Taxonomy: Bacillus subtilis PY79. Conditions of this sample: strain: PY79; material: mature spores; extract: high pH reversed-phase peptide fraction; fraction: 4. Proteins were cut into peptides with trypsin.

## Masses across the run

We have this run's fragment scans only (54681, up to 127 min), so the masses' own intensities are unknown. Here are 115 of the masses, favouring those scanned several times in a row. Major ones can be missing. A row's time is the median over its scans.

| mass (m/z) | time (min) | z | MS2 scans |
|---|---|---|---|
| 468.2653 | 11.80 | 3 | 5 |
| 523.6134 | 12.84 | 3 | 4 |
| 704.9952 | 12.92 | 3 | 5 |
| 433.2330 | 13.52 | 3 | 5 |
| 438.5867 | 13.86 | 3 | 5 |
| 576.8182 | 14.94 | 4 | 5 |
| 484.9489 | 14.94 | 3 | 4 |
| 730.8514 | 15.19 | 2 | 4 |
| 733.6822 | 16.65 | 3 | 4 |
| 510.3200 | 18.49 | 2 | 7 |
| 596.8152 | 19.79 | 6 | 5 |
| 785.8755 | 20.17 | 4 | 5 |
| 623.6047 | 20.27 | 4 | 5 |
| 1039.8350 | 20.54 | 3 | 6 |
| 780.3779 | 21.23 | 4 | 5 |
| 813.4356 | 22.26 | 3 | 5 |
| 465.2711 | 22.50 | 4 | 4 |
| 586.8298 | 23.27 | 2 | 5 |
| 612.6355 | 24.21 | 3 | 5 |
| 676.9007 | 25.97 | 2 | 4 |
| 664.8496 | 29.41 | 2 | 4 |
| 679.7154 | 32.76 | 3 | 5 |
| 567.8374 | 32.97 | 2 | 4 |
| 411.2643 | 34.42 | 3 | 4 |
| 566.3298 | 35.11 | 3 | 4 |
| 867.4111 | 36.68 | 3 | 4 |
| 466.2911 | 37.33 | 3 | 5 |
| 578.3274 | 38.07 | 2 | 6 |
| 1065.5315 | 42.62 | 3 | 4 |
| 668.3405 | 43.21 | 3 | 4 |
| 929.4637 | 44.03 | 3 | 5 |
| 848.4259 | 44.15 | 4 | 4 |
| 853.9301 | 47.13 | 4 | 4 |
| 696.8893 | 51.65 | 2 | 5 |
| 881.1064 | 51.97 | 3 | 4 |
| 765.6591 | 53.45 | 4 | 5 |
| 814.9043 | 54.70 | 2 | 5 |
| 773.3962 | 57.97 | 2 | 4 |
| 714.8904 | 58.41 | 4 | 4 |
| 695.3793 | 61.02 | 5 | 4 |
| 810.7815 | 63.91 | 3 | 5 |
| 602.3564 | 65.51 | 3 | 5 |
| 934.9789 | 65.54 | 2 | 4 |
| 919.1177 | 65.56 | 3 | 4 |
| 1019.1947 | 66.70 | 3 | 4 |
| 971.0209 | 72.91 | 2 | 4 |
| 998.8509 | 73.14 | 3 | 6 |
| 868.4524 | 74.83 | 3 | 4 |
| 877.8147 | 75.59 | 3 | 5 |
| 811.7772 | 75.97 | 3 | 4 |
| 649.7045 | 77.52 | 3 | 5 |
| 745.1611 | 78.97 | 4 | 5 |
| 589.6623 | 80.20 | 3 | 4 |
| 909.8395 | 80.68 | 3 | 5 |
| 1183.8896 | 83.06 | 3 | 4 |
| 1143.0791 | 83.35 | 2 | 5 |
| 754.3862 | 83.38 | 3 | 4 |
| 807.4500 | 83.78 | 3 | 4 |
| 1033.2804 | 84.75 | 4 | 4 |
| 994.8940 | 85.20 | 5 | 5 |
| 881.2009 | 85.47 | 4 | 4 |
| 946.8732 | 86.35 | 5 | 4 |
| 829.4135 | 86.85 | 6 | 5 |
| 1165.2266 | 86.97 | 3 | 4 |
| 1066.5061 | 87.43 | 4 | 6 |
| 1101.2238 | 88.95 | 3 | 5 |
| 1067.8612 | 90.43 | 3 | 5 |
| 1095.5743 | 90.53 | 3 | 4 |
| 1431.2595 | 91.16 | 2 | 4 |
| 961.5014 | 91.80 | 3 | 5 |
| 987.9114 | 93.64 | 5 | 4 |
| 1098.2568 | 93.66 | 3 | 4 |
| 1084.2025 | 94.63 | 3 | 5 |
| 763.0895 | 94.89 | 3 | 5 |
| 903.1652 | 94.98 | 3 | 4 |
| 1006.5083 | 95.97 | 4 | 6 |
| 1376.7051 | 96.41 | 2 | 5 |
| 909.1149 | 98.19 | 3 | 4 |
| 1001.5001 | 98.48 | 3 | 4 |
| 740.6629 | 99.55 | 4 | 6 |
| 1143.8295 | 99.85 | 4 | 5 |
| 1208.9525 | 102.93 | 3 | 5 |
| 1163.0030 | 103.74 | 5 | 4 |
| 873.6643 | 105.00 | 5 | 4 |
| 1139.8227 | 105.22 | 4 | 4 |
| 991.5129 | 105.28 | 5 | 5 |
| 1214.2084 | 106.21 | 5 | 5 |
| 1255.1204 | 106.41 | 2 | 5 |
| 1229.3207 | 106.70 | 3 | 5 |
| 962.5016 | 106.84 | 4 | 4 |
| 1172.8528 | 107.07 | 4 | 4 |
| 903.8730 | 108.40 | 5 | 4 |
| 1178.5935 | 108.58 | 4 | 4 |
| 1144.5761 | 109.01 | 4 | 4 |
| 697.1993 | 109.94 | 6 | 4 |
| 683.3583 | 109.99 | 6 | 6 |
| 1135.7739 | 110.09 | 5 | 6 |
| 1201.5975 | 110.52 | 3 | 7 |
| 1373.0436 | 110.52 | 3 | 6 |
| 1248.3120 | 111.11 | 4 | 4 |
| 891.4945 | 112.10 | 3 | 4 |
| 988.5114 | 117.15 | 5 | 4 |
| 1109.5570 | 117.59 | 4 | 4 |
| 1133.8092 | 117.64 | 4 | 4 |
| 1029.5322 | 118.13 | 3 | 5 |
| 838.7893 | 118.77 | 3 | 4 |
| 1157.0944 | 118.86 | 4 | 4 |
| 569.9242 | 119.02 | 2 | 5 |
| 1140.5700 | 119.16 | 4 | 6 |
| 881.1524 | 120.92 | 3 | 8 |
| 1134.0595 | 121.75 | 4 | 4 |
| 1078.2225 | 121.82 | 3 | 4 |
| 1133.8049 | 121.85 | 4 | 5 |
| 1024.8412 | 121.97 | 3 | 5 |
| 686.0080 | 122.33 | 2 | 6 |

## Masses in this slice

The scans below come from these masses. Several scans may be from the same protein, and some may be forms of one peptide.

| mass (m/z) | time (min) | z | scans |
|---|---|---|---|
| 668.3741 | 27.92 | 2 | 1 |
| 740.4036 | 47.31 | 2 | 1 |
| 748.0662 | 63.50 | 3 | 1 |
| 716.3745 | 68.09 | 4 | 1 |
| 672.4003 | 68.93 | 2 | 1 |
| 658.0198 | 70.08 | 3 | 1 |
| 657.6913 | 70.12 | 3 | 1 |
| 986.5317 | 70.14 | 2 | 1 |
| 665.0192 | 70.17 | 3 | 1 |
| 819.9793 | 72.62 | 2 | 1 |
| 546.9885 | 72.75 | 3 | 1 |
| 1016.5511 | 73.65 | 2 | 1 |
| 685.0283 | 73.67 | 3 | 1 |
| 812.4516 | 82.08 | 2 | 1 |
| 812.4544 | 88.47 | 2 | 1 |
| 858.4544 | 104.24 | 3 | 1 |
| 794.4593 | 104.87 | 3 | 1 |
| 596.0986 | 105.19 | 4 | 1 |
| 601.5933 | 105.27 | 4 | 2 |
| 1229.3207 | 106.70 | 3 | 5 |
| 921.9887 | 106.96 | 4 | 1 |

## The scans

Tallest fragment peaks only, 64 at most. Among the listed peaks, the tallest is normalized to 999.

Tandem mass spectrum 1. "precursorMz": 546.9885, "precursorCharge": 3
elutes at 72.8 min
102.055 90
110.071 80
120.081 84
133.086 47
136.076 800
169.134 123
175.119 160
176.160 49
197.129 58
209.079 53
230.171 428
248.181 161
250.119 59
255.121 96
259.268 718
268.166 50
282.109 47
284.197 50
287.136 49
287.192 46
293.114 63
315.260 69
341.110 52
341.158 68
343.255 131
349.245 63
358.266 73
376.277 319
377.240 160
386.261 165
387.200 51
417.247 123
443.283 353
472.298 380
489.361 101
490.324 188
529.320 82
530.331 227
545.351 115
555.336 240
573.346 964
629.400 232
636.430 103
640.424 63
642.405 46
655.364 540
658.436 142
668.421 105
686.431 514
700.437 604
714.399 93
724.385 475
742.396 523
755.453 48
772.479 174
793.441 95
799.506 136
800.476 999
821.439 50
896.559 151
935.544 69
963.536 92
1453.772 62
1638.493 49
Best hit: (tmt)-GVGPDSPVAVLIER with an M+1 precursor (confidence 99%)
Protein: Surfactin synthase subunit 1 (srfAA, P27206)
Peak annotations: 175.119 is y1 | 417.247 is y3 | 530.331 is y4 | 629.400 is y5 | 700.437 is y6 | 799.506 is y7 | 896.559 is y8 | 287.192 is b1 | 386.261 is b2 | 443.283 is b3 | 655.364 is b5 | 742.396 is b6 | 287.136 is y2-NH3 | 724.385 is b6-H2O | 821.439 is b7-H2O | 358.266 is a2 | 714.399 is a6 | 268.166 is internal-PVA | 284.197 is internal-AVL | 102.055 is Imm-E | 230.171 is intact tag

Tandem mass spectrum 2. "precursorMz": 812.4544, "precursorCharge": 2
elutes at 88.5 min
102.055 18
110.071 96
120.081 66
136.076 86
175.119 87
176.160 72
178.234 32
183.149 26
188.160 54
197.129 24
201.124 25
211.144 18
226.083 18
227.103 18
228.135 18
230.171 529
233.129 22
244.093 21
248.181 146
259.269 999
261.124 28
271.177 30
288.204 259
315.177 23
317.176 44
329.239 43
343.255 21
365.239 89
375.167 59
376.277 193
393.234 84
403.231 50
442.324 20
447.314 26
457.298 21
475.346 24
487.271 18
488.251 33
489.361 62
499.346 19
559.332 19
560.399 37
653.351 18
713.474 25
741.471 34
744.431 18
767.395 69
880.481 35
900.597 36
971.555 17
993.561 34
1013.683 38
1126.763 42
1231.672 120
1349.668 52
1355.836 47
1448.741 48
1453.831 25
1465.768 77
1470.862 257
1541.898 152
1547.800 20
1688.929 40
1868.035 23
Best hit: (tmt)-YPYNLLIN(deam)DLR (confidence 98%)
Protein: Surfactin synthase subunit 1 (srfAA, P27206)
Peak annotations: 175.119 is y1 | 288.204 is y2 | 403.231 is y3 | 744.431 is y6 | 971.555 is y8 | 1231.672 is y10 | 393.234 is b1 | 653.351 is b3 | 767.395 is b4 | 880.481 is b5 | 993.561 is b6 | 271.177 is y2-NH3 | 365.239 is a1 | 375.167 is internal-PYN | 488.251 is internal-PYNL | 136.076 is Imm-Y | 230.171 is intact tag

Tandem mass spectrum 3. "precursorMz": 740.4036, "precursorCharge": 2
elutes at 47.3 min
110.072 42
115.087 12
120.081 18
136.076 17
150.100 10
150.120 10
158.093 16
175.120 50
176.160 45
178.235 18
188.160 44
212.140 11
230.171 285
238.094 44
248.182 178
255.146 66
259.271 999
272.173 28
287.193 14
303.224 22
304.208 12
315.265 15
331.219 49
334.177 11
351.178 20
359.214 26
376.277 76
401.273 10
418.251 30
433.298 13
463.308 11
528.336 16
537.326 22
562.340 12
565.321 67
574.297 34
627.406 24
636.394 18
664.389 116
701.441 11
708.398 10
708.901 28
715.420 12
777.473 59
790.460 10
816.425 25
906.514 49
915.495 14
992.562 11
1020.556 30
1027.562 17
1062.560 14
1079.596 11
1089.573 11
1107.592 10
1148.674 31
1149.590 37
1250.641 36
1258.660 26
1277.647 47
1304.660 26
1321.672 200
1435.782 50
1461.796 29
Best hit: (tmt)-TSFVLENSTPR (confidence 99%)
Protein: Surfactin synthase subunit 1 (srfAA, P27206)
Peak annotations: 175.120 is y1 | 272.173 is y2 | 574.297 is y5 | 816.425 is y7 | 915.495 is y8 | 1062.560 is y9 | 1149.590 is y10 | 331.219 is b1 | 418.251 is b2 | 565.321 is b3 | 664.389 is b4 | 777.473 is b5 | 906.514 is b6 | 1020.556 is b7 | 1107.592 is b8 | 158.093 is y1-NH3 | 255.146 is y2-NH3 | 1089.573 is b8-H2O | 303.224 is a1 | 537.326 is a3 | 636.394 is a4 | 992.562 is a7 | 1079.596 is a8 | 334.177 is internal-SFV | 120.081 is Imm-F | 230.171 is intact tag

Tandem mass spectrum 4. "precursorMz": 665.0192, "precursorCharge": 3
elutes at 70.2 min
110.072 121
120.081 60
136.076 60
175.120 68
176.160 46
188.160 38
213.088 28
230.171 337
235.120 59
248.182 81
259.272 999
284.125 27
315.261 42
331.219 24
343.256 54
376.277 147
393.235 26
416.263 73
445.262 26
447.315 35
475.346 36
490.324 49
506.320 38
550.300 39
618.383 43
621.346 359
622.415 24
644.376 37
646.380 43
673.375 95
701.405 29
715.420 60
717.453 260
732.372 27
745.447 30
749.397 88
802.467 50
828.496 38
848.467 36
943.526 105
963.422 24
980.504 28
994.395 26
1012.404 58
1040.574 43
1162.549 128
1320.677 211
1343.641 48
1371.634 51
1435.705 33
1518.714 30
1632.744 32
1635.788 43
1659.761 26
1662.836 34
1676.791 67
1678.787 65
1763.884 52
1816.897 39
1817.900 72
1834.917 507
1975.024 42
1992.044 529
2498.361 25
Best hit: (tmt)-TNIDGGQAFSEFVK(tmt) and a sodium ion in place of a proton (+21.982 Da), position not fixed by the fragments (confidence 40%); else something else (confidence 60%)
Protein: Surfactin synthase subunit 1 (srfAA, P27206), if the peptide is right
Peak annotations: 376.277 is y1 | 475.346 is y2 | 622.415 is y3 | 1320.677 is y10 | 1435.705 is y11 | 1662.836 is y13 | 331.219 is b1 | 445.262 is b2 | 673.375 is b4 | 1371.634 is b11 | 1518.714 is b12 | 1343.641 is a11 | 120.081 is Imm-F | 230.171 is intact tag

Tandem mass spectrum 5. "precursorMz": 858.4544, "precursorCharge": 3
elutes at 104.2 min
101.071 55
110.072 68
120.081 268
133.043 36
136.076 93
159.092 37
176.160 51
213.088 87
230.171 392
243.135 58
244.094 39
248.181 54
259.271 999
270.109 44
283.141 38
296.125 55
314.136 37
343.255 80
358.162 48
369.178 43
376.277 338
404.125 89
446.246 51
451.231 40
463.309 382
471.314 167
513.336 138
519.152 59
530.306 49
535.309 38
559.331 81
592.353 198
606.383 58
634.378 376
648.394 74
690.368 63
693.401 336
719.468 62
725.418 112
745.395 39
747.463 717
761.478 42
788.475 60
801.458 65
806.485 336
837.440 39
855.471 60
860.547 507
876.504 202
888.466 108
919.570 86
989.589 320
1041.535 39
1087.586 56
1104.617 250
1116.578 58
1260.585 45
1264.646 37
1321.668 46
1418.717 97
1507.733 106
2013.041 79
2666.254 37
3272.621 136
Best hit: (tmt)-IQYILEDC(cam)GADFILTESK(tmt) (confidence 99%)
Protein: Surfactin synthase subunit 1 (srfAA, P27206)
Peak annotations: 376.277 is y1 | 463.309 is y2 | 592.353 is y3 | 693.401 is y4 | 806.485 is y5 | 919.570 is y6 | 343.255 is b1 | 471.314 is b2 | 634.378 is b3 | 747.463 is b4 | 860.547 is b5 | 989.589 is b6 | 1104.617 is b7 | 1264.646 is b8 | 1321.668 is b9 | 1507.733 is b11 | 788.475 is y5-H2O | 1087.586 is b7-NH3 | 606.383 is a3 | 719.468 is a4 | 243.135 is internal-LE | 244.094 is internal-GAD | 358.162 is internal-LED | 404.125 is internal-DC(cam)GA | 101.071 is Imm-Q | 120.081 is Imm-F | 133.043 is Imm-C(cam) | 136.076 is Imm-Y | 230.171 is intact tag

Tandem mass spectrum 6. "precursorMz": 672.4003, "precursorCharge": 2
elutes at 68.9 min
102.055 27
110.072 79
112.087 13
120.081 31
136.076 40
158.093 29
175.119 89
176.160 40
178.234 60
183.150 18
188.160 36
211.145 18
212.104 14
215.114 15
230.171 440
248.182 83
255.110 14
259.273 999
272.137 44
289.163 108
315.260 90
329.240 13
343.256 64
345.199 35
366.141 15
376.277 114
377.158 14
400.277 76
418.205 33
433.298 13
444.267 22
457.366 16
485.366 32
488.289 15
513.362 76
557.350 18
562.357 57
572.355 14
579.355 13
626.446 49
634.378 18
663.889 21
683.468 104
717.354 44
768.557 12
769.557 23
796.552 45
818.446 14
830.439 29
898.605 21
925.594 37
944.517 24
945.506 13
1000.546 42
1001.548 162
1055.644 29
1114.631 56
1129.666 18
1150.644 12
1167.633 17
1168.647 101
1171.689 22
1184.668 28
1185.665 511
Best hit: (tmt)-IGLLGLEENR with an M+1 precursor (confidence 99%)
Protein: Surfactin synthase subunit 1 (srfAA, P27206)
Peak annotations: 175.119 is y1 | 289.163 is y2 | 418.205 is y3 | 717.354 is y6 | 830.439 is y7 | 1000.546 is y9 | 343.256 is b1 | 400.277 is b2 | 513.362 is b3 | 626.446 is b4 | 683.468 is b5 | 796.552 is b6 | 925.594 is b7 | 158.093 is y1-NH3 | 272.137 is y2-NH3 | 315.260 is a1 | 485.366 is a3 | 768.557 is a6 | 102.055 is Imm-E | 112.087 is Imm-R-NH3 | 230.171 is intact tag | 769.557 is a6 isotope | 1001.548 is y9 isotope

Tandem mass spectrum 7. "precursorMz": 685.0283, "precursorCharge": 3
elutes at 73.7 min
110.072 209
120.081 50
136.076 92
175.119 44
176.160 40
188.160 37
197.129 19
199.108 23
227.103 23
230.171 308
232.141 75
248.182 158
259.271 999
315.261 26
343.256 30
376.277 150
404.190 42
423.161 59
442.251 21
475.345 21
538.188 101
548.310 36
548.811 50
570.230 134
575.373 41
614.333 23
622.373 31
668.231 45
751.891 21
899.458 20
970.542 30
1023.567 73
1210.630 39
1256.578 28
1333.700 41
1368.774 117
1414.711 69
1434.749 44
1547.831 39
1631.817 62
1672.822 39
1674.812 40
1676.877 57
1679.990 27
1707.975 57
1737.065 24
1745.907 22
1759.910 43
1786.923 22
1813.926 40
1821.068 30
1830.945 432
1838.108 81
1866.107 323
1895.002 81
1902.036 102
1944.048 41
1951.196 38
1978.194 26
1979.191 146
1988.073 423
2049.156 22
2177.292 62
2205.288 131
Best hit: (tmt)-M(ox)EITFYPLTDAQK(tmt) plus a sodium ion in place of a proton (+21.982 Da), site not determined (confidence 40%); else something else (confidence 60%)
Protein: Surfactin synthase subunit 1 (srfAA, P27206), if the peptide is right
Peak annotations: 376.277 is y1 | 575.373 is y3 | 1023.567 is y7 | 1333.700 is y9 | 1434.749 is y10 | 1547.831 is y11 | 1676.877 is y12 | 442.251 is b2-CH4SO | 1414.711 is b10-CH4SO | 120.081 is Imm-F | 136.076 is Imm-Y | 230.171 is intact tag

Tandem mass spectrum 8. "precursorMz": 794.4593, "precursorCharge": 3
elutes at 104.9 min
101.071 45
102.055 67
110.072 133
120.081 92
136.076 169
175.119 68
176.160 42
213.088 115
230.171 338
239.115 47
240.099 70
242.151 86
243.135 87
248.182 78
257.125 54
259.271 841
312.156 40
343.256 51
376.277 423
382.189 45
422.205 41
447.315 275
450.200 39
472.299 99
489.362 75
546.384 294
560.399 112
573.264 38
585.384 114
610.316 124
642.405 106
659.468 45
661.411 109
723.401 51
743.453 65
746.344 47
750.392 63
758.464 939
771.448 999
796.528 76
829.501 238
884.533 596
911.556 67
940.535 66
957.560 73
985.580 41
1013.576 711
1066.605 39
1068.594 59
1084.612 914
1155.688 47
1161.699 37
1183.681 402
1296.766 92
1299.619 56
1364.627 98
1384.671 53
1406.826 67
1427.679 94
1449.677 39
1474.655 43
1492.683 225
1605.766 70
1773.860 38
Best hit: (tmt)-IELGEIEAVIQQAPDVAK(tmt) (confidence 99%)
Protein: Surfactin synthase subunit 1 (srfAA, P27206)
Peak annotations: 376.277 is y1 | 447.315 is y2 | 546.384 is y3 | 661.411 is y4 | 758.464 is y5 | 829.501 is y6 | 957.560 is y7 | 343.256 is b1 | 472.299 is b2 | 585.384 is b3 | 642.405 is b4 | 771.448 is b5 | 884.533 is b6 | 1013.576 is b7 | 1084.612 is b8 | 1183.681 is b9 | 1296.766 is b10 | 940.535 is y7-NH3 | 1068.594 is y8-NH3 | 1066.605 is b8-H2O | 1406.826 is b11-H2O | 743.453 is a5 | 985.580 is a7 | 1155.688 is a9 | 213.088 is internal-PD | 242.151 is internal-IQ | 243.135 is internal-EL | 257.125 is internal-QQ | 312.156 is internal-PDV | 101.071 is Imm-Q | 102.055 is Imm-E | 230.171 is intact tag

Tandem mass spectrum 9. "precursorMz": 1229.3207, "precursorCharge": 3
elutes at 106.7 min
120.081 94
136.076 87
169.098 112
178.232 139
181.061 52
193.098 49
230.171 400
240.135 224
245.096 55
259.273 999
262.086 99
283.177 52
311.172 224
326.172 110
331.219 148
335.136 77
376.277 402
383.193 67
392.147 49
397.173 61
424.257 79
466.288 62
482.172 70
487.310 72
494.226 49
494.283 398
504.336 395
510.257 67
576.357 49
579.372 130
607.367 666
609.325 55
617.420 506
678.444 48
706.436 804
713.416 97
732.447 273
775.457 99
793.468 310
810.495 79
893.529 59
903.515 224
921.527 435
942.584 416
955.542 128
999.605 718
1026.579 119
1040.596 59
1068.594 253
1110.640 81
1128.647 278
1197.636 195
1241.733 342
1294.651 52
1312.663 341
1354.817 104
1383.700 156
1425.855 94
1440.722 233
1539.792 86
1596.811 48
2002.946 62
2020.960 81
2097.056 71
Best hit: (tmt)-TYIVSQFEDAGVGYNM(ox)PAAAILEGPLDIQK(tmt) with an M+1 precursor (confidence 98%)
Protein: Surfactin synthase subunit 1 (srfAA, P27206)
Peak annotations: 376.277 is y1 | 504.336 is y2 | 617.420 is y3 | 732.447 is y4 | 942.584 is y6 | 999.605 is y7 | 1128.647 is y8 | 1241.733 is y9 | 1354.817 is y10 | 1425.855 is y11 | 331.219 is b1 | 494.283 is b2 | 607.367 is b3 | 706.436 is b4 | 793.468 is b5 | 921.527 is b6 | 1068.594 is b7 | 1197.636 is b8 | 1312.663 is b9 | 1383.700 is b10 | 1440.722 is b11 | 1539.792 is b12 | 1596.811 is b13 | 2020.960 is b16 | 487.310 is y2-NH3 | 1110.640 is y8-H2O | 775.457 is b5-H2O | 903.515 is b6-H2O | 1294.651 is b9-H2O | 2002.946 is b16-H2O | 466.288 is a2 | 579.372 is a3 | 678.444 is a4 | 893.529 is a6 | 1040.596 is a7 | 169.098 is internal-PA | 240.135 is internal-PAA | 245.096 is internal-M(ox)P | 262.086 is internal-NM(ox) | 311.172 is internal-PAAA | 326.172 is internal-PLD | 335.136 is internal-GYN | 383.193 is internal-GPLD | 392.147 is internal-FED | 424.257 is internal-PAAAI | 482.172 is internal-GYNM(ox) | 120.081 is Imm-F | 136.076 is Imm-Y | 230.171 is intact tag

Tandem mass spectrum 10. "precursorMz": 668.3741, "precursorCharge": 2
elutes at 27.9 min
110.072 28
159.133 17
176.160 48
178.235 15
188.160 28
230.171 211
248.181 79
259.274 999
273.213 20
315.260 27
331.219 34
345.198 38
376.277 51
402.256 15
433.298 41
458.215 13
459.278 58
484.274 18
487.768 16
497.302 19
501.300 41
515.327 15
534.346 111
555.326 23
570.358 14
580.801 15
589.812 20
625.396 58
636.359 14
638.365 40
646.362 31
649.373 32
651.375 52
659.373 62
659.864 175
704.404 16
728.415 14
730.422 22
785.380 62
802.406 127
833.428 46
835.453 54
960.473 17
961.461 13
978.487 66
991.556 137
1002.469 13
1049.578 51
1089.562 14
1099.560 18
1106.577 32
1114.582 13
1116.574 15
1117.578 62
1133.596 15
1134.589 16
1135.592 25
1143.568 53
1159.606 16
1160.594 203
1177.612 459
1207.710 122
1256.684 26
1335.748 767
Best hit: (tmt)-DRWDTGK(tmt) (confidence 99%)
Protein: Surfactin synthase subunit 1 (srfAA, P27206)
Peak annotations: 376.277 is y1 | 433.298 is y2 | 534.346 is y3 | 649.373 is y4 | 835.453 is y5 | 991.556 is y6 | 345.198 is b1 | 501.300 is b2 | 802.406 is b4 | 960.473 is b6 | 487.768 is y6-NH3²⁺ | 484.274 is b2-NH3 | 785.380 is b4-NH3 | 659.373 is p-H2O²⁺ | 659.864 is p-NH3²⁺ | 1335.748 is p | 230.171 is intact tag

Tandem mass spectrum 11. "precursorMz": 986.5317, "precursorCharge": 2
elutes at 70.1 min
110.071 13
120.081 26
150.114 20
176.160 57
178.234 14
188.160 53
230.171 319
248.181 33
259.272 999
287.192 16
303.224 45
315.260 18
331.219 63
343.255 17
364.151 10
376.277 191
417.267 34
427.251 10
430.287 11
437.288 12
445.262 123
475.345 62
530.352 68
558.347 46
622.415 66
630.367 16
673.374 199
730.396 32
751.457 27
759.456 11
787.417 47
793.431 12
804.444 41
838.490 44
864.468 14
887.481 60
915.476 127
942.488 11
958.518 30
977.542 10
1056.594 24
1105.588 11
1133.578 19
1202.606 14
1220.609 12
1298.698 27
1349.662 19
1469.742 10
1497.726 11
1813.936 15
Best hit: (tmt)-TNIDGGQAFSEFVK(tmt) with an M+1 precursor (confidence 99%)
Protein: Surfactin synthase subunit 1 (srfAA, P27206)
Peak annotations: 376.277 is y1 | 475.345 is y2 | 622.415 is y3 | 751.457 is y4 | 838.490 is y5 | 1056.594 is y7 | 1298.698 is y10 | 331.219 is b1 | 445.262 is b2 | 558.347 is b3 | 673.374 is b4 | 730.396 is b5 | 787.417 is b6 | 915.476 is b7 | 1133.578 is b9 | 1220.609 is b10 | 1349.662 is b11 | 427.251 is b2-H2O | 1202.606 is b10-H2O | 303.224 is a1 | 417.267 is a2 | 530.352 is a3 | 887.481 is a7 | 1105.588 is a9 | 364.151 is internal-FSE | 120.081 is Imm-F | 230.171 is intact tag

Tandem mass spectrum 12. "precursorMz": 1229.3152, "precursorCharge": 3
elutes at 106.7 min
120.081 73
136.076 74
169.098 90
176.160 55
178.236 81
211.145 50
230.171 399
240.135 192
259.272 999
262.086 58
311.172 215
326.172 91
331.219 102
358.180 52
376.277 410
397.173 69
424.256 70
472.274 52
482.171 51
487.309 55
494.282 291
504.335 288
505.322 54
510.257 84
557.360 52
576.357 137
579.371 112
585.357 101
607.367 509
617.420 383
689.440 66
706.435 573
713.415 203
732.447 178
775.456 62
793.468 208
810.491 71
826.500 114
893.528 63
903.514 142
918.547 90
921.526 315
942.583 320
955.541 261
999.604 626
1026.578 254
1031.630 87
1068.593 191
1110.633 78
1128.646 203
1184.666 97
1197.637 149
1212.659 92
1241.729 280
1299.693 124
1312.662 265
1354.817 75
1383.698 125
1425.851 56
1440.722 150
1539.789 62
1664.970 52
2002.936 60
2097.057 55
Best hit: (tmt)-TYIVSQFEDAGVGYNM(ox)PAAAILEGPLDIQK(tmt) with an M+1 precursor (confidence 95%)
Protein: Surfactin synthase subunit 1 (srfAA, P27206)
Peak annotations: 376.277 is y1 | 504.335 is y2 | 617.420 is y3 | 732.447 is y4 | 942.583 is y6 | 999.604 is y7 | 1128.646 is y8 | 1241.729 is y9 | 1354.817 is y10 | 1425.851 is y11 | 1664.970 is y14 | 331.219 is b1 | 494.282 is b2 | 607.367 is b3 | 706.435 is b4 | 793.468 is b5 | 921.526 is b6 | 1068.593 is b7 | 1197.637 is b8 | 1312.662 is b9 | 1383.698 is b10 | 1440.722 is b11 | 1539.789 is b12 | 487.309 is y2-NH3 | 1110.633 is y8-H2O | 775.456 is b5-H2O | 903.514 is b6-H2O | 2002.936 is b16-H2O | 579.371 is a3 | 893.528 is a6 | 169.098 is internal-PA | 211.145 is internal-PL | 240.135 is internal-PAA | 262.086 is internal-NM(ox) | 311.172 is internal-PAAA | 326.172 is internal-PLD | 424.256 is internal-PAAAI | 482.171 is internal-GYNM(ox) | 120.081 is Imm-F | 136.076 is Imm-Y | 230.171 is intact tag

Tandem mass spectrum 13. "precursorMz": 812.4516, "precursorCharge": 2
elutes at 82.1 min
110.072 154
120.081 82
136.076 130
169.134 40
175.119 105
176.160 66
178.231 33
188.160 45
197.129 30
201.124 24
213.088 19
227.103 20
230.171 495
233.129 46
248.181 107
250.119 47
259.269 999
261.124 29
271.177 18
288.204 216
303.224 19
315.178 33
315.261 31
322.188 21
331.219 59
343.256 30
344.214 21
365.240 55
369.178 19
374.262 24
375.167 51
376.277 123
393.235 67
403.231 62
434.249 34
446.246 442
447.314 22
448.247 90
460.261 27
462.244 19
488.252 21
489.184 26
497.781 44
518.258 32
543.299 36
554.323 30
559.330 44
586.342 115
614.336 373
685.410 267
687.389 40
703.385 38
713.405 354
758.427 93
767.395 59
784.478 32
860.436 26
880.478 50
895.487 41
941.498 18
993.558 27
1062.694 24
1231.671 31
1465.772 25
The same precursor as scan 2, but 6 min earlier. The peaks in common include that scan's b1, b4, b5, b6, y1, y2, y3 and y10.
Best hit: (tmt)-YPYNLLIN(deam)DLR (confidence 90%)
Protein: Surfactin synthase subunit 1 (srfAA, P27206)
Peak annotations: 175.119 is y1 | 288.204 is y2 | 403.231 is y3 | 518.258 is y4 | 1231.671 is y10 | 393.235 is b1 | 767.395 is b4 | 880.478 is b5 | 993.558 is b6 | 271.177 is y2-NH3 | 365.240 is a1 | 136.076 is Imm-Y | 230.171 is intact tag

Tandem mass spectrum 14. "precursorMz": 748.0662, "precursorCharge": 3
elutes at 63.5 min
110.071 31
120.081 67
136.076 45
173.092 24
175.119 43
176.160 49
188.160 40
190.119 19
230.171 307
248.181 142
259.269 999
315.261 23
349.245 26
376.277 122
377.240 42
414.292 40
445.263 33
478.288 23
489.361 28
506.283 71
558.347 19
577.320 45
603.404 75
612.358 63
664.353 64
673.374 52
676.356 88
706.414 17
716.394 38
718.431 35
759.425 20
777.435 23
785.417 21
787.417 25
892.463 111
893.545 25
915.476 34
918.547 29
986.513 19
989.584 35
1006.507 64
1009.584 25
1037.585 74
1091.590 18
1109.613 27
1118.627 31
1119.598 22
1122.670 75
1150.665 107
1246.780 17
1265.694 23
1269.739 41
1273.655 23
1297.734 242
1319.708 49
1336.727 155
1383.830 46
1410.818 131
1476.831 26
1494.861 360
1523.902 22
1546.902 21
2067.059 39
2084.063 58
Best hit: (tmt)-TNIDGGQAFSEFVK(tmt)DR (confidence 90%)
Protein: Surfactin synthase subunit 1 (srfAA, P27206)
Peak annotations: 175.119 is y1 | 893.545 is y5 | 1109.613 is y7 | 785.417 is y12²⁺ | 445.263 is b2 | 558.347 is b3 | 673.374 is b4 | 787.417 is b6 | 915.476 is b7 | 986.513 is b8 | 759.425 is a6 | 120.081 is Imm-F | 230.171 is intact tag

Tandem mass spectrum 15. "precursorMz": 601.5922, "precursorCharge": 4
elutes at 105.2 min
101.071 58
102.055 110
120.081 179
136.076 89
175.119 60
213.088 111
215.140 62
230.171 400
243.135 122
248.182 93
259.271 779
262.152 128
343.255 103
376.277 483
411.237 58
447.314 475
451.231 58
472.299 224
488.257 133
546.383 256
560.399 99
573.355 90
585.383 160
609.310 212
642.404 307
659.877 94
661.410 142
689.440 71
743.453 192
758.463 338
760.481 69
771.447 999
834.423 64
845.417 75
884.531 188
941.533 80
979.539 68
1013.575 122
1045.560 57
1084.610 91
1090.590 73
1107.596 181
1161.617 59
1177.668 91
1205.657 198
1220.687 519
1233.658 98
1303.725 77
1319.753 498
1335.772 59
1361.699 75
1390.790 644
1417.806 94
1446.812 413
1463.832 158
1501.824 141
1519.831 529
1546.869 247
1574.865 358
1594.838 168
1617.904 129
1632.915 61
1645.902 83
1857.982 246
Best hit: not identified

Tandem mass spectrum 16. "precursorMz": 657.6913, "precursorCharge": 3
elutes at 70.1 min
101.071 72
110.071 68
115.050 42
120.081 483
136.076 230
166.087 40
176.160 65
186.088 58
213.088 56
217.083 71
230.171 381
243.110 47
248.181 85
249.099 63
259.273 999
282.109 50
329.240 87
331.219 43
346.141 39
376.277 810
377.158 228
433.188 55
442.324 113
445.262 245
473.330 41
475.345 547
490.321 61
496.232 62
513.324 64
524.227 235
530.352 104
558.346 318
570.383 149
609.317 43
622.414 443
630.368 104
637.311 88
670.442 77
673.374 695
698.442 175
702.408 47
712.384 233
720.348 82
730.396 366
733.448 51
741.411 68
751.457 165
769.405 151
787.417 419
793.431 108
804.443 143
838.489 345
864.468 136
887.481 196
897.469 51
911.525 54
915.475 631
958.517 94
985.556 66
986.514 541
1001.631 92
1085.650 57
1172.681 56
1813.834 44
Relative to scan 14, the neutral mass is about 271.12 Da lighter. Recurring here: scan 14's b2, b3, b4, b6, b7 and b8. Shifted by that mass: that scan's y5 to 622.414 (y3 here), y7 to 838.489 (y5 here).
Best hit: (tmt)-TNIDGGQAFSEFVK(tmt) (confidence 99%)
Protein: Surfactin synthase subunit 1 (srfAA, P27206)
Peak annotations: 376.277 is y1 | 475.345 is y2 | 622.414 is y3 | 751.457 is y4 | 838.489 is y5 | 985.556 is y6 | 331.219 is b1 | 445.262 is b2 | 558.346 is b3 | 673.374 is b4 | 730.396 is b5 | 787.417 is b6 | 915.475 is b7 | 986.514 is b8 | 733.448 is y4-H2O | 712.384 is b5-H2O | 769.405 is b6-H2O | 897.469 is b7-H2O | 530.352 is a3 | 887.481 is a7 | 958.517 is a8 | 115.050 is internal-GG | 186.088 is internal-GQ | 217.083 is internal-SE | 243.110 is internal-GGQ | 101.071 is Imm-Q | 120.081 is Imm-F | 230.171 is intact tag

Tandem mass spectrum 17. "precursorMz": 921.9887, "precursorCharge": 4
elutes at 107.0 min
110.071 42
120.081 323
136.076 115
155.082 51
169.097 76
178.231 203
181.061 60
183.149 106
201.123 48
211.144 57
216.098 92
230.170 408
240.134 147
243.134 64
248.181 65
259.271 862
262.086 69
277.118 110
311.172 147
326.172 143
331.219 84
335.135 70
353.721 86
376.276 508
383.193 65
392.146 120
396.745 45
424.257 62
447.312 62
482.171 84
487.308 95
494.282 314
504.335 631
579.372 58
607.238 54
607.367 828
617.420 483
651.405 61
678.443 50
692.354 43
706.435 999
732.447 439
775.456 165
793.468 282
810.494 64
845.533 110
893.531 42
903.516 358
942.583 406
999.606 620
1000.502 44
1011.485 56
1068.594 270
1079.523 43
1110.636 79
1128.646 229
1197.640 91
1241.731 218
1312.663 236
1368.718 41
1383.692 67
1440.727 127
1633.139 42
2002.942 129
Best hit: (tmt)-TYIVSQFEDAGVGYNM(ox)PAAAILEGPLDIQK(tmt) (confidence 99%)
Protein: Surfactin synthase subunit 1 (srfAA, P27206)
Peak annotations: 376.276 is y1 | 504.335 is y2 | 617.420 is y3 | 732.447 is y4 | 845.533 is y5 | 942.583 is y6 | 999.606 is y7 | 1128.646 is y8 | 1241.731 is y9 | 331.219 is b1 | 494.282 is b2 | 607.367 is b3 | 706.435 is b4 | 793.468 is b5 | 1068.594 is b7 | 1197.640 is b8 | 1312.663 is b9 | 1383.692 is b10 | 1440.727 is b11 | 487.308 is y2-NH3 | 1110.636 is y8-H2O | 775.456 is b5-H2O | 903.516 is b6-H2O | 2002.942 is b16-H2O | 579.372 is a3 | 678.443 is a4 | 155.082 is internal-GP | 169.097 is internal-PA | 183.149 is internal-PL-CO | 211.144 is internal-PL | 216.098 is internal-SQ | 240.134 is internal-PAA | 243.134 is internal-LE | 262.086 is internal-NM(ox) | 277.118 is internal-FE | 311.172 is internal-PAAA | 326.172 is internal-PLD | 335.135 is internal-GYN | 383.193 is internal-GPLD | 392.146 is internal-FED | 424.257 is internal-PAAAI | 482.171 is internal-GYNM(ox) | 120.081 is Imm-F | 136.076 is Imm-Y | 230.170 is intact tag

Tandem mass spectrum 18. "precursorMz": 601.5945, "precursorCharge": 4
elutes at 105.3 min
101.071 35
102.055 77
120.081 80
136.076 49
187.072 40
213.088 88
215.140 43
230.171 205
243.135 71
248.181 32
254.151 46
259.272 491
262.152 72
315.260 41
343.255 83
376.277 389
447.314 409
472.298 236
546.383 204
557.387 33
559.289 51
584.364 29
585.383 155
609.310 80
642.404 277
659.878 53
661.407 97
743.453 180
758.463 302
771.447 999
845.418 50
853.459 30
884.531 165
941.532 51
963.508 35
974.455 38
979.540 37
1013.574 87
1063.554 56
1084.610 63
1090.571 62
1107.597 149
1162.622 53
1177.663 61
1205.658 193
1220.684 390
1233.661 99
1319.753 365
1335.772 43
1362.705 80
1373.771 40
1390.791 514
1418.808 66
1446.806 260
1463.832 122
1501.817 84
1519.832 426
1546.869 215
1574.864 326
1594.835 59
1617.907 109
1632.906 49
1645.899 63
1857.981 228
Best hit: unassigned

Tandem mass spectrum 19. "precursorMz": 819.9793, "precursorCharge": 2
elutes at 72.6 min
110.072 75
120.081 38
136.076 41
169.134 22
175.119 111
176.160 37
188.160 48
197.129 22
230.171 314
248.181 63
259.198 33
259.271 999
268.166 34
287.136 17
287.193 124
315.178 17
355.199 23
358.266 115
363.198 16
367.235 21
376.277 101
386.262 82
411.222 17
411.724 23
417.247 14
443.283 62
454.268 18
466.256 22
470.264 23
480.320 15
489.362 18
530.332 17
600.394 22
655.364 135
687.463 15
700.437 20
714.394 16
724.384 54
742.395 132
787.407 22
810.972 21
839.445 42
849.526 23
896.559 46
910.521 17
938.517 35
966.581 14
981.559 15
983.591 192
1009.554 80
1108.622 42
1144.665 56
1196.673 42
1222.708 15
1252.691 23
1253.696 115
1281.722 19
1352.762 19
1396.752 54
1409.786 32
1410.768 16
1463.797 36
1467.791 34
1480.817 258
Best hit: (tmt)-GVGPDSPVAVLIER with an M+1 precursor (confidence 99%)
Protein: Surfactin synthase subunit 1 (srfAA, P27206)
Peak annotations: 175.119 is y1 | 417.247 is y3 | 530.332 is y4 | 700.437 is y6 | 896.559 is y8 | 983.591 is y9 | 1252.691 is y12 | 287.193 is b1 | 386.262 is b2 | 443.283 is b3 | 655.364 is b5 | 742.395 is b6 | 839.445 is b7 | 938.517 is b8 | 1009.554 is b9 | 1108.622 is b10 | 287.136 is y2-NH3 | 724.384 is b6-H2O | 259.198 is a1 | 358.266 is a2 | 910.521 is a8 | 981.559 is a9 | 268.166 is internal-PVA | 355.199 is internal-SPVA | 367.235 is internal-PVAV | 480.320 is internal-PVAVL | 230.171 is intact tag | 1253.696 is y12 isotope

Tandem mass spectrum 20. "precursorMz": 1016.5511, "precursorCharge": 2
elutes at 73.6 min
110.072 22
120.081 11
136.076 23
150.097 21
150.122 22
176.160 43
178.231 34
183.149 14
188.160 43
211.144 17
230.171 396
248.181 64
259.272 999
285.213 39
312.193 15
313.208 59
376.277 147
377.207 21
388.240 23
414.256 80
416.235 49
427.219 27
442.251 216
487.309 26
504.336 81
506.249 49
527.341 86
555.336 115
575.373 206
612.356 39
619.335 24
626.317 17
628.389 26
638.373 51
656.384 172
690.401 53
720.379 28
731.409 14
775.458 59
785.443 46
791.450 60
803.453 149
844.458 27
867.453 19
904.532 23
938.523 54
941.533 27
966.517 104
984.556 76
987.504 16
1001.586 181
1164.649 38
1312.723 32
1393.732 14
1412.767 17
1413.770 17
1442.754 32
Best hit: (tmt)-M(ox)EITFYPLTDAQK(tmt) with an M+1 precursor (confidence 99%)
Protein: Surfactin synthase subunit 1 (srfAA, P27206)
Peak annotations: 376.277 is y1 | 504.336 is y2 | 575.373 is y3 | 690.401 is y4 | 791.450 is y5 | 904.532 is y6 | 1001.586 is y7 | 1164.649 is y8 | 1412.767 is y10 | 377.207 is b1 | 506.249 is b2 | 619.335 is b3 | 720.379 is b4 | 867.453 is b5 | 487.309 is y2-NH3 | 984.556 is y7-NH3 | 442.251 is b2-CH4SO | 555.336 is b3-CH4SO | 656.384 is b4-CH4SO | 803.453 is b5-CH4SO | 966.517 is b6-CH4SO | 312.193 is internal-PLT | 427.219 is internal-PLTD | 626.317 is internal-PLTDAQ | 120.081 is Imm-F | 136.076 is Imm-Y | 230.171 is intact tag | 1413.770 is y10 isotope

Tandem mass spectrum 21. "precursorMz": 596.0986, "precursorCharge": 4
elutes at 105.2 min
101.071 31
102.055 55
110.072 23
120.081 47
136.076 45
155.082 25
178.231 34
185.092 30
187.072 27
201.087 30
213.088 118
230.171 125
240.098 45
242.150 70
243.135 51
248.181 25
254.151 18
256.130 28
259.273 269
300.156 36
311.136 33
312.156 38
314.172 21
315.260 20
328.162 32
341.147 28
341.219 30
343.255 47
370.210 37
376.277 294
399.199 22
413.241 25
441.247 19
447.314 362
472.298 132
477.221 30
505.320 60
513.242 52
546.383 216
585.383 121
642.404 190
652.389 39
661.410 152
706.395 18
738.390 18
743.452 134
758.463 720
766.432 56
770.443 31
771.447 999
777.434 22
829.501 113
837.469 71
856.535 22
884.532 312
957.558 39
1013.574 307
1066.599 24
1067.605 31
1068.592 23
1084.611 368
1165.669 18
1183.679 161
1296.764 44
The same neutral mass as scan 8, at another charge and at about the same time. The peaks in common include scan 8's b10, y1, y2, y3, y4, y5, y6 and y7.
Best hit: (tmt)-IELGEIEAVIQQAPDVAK(tmt) (confidence 99%)
Protein: Surfactin synthase subunit 1 (srfAA, P27206)
Peak annotations: 376.277 is y1 | 447.314 is y2 | 546.383 is y3 | 661.410 is y4 | 758.463 is y5 | 829.501 is y6 | 957.558 is y7 | 343.255 is b1 | 472.298 is b2 | 585.383 is b3 | 642.404 is b4 | 771.447 is b5 | 884.532 is b6 | 1013.574 is b7 | 1084.611 is b8 | 1183.679 is b9 | 1296.764 is b10 | 1067.605 is y8-H2O | 1068.592 is y8-NH3 | 1066.599 is b8-H2O | 1165.669 is b9-H2O | 315.260 is a1 | 743.452 is a5 | 856.535 is a6 | 185.092 is internal-PD-CO | 187.072 is internal-GE | 201.087 is internal-EA | 213.088 is internal-PD | 242.150 is internal-IQ | 243.135 is internal-EL | 300.156 is internal-ELG | 312.156 is internal-PDV | 314.172 is internal-IEA | 328.162 is internal-QQA | 341.219 is internal-VIQ | 370.210 is internal-IQQ | 413.241 is internal-LGEI | 441.247 is internal-IQQA | 101.071 is Imm-Q | 102.055 is Imm-E | 230.171 is intact tag

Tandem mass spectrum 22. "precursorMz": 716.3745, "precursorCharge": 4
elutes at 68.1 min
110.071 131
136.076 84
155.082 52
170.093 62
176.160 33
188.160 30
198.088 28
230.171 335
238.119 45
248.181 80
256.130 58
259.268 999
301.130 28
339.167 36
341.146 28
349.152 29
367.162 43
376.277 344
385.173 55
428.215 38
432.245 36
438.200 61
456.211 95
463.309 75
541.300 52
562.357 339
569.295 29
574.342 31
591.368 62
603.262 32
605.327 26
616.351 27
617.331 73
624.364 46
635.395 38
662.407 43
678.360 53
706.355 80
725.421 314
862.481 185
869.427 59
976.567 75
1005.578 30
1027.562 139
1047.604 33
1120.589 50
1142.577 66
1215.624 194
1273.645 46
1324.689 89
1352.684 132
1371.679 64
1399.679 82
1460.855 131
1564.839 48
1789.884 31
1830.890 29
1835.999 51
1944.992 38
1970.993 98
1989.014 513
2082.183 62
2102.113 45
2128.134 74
Best hit: (tmt)-EGISHSFIDHVLSEQEYAQSK(tmt) (confidence 90%)
Protein: Surfactin synthase subunit 1 (srfAA, P27206)
Peak annotations: 376.277 is y1 | 463.309 is y2 | 591.368 is y3 | 662.407 is y4 | 616.351 is b4 | 1215.624 is b9 | 1352.684 is b10 | 1564.839 is b12 | 574.342 is y3-NH3 | 1324.689 is a10 | 110.071 is Imm-H | 136.076 is Imm-Y | 230.171 is intact tag

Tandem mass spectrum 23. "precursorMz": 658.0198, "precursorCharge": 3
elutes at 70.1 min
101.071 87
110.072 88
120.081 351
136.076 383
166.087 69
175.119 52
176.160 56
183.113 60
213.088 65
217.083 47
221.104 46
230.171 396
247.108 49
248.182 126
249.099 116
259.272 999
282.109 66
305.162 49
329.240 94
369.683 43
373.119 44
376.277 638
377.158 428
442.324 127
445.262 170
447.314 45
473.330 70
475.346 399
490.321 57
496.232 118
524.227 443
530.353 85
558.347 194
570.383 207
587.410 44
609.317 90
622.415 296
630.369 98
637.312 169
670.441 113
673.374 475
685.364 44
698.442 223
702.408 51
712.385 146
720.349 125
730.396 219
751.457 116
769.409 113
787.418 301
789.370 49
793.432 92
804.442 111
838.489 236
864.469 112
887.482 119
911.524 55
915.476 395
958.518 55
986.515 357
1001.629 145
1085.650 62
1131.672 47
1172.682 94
Best hit: (tmt)-TNIDGGQAFSEFVK(tmt) with an M+1 precursor (confidence 90%)
Protein: Surfactin synthase subunit 1 (srfAA, P27206)
Peak annotations: 376.277 is y1 | 475.346 is y2 | 622.415 is y3 | 751.457 is y4 | 838.489 is y5 | 445.262 is b2 | 558.347 is b3 | 673.374 is b4 | 730.396 is b5 | 787.418 is b6 | 915.476 is b7 | 986.515 is b8 | 712.385 is b5-H2O | 769.409 is b6-H2O | 530.353 is a3 | 887.482 is a7 | 958.518 is a8 | 217.083 is internal-SE | 101.071 is Imm-Q | 120.081 is Imm-F | 230.171 is intact tag

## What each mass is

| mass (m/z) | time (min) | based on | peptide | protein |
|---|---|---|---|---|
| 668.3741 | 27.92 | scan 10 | (tmt)-DRWDTGK(tmt) | srfAA |
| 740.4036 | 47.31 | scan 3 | (tmt)-TSFVLENSTPR | srfAA |
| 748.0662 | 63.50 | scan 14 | (tmt)-TNIDGGQAFSEFVK(tmt)DR | srfAA |
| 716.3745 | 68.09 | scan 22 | (tmt)-EGISHSFIDHVLSEQEYAQSK(tmt) | srfAA |
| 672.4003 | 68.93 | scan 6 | (tmt)-IGLLGLEENR with an M+1 precursor | srfAA |
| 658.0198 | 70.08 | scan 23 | (tmt)-TNIDGGQAFSEFVK(tmt) with an M+1 precursor | srfAA |
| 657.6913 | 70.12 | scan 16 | (tmt)-TNIDGGQAFSEFVK(tmt) | srfAA |
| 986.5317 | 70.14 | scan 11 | (tmt)-TNIDGGQAFSEFVK(tmt) with an M+1 precursor | srfAA |
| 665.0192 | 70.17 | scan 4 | (tmt)-TNIDGGQAFSEFVK(tmt) + a sodium ion in place of a proton (+21.982 Da) (site open) (only a guess) | srfAA, if the peptide is right |
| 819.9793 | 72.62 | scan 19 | (tmt)-GVGPDSPVAVLIER with an M+1 precursor | srfAA |
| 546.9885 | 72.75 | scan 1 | (tmt)-GVGPDSPVAVLIER with an M+1 precursor | srfAA |
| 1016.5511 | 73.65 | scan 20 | (tmt)-M(ox)EITFYPLTDAQK(tmt) with an M+1 precursor | srfAA |
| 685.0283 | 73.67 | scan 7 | (tmt)-M(ox)EITFYPLTDAQK(tmt), carrying a sodium ion in place of a proton (+21.982 Da) at an undetermined site (only a guess) | srfAA, if the peptide is right |
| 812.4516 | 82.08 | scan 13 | (tmt)-YPYNLLIN(deam)DLR | srfAA |
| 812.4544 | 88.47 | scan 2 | (tmt)-YPYNLLIN(deam)DLR | srfAA |
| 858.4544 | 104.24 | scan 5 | (tmt)-IQYILEDC(cam)GADFILTESK(tmt) | srfAA |
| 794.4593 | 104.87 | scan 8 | (tmt)-IELGEIEAVIQQAPDVAK(tmt) | srfAA |
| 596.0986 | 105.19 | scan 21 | (tmt)-IELGEIEAVIQQAPDVAK(tmt) | srfAA |
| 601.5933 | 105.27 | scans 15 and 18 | no label | - |
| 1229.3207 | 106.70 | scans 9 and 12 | (tmt)-TYIVSQFEDAGVGYNM(ox)PAAAILEGPLDIQK(tmt) with an M+1 precursor | srfAA |
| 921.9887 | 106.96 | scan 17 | (tmt)-TYIVSQFEDAGVGYNM(ox)PAAAILEGPLDIQK(tmt) | srfAA |

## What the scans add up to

- Scans 1, 2, 3, 5, 6, 8, 9, 10, 11, 12, 13, 14, 16, 17, 19, 20, 21, 22 and 23: 12 peptides of Surfactin synthase subunit 1 (srfAA, P27206). These scans cover residues 1-13, 170-190, 300-315, 328-338, 387-393, 507-520, 550-567, 871-888, 1071-1100, 1117-1127 and 1169-1178 of its 3587 residues. Scans 4 and 7 may belong here too.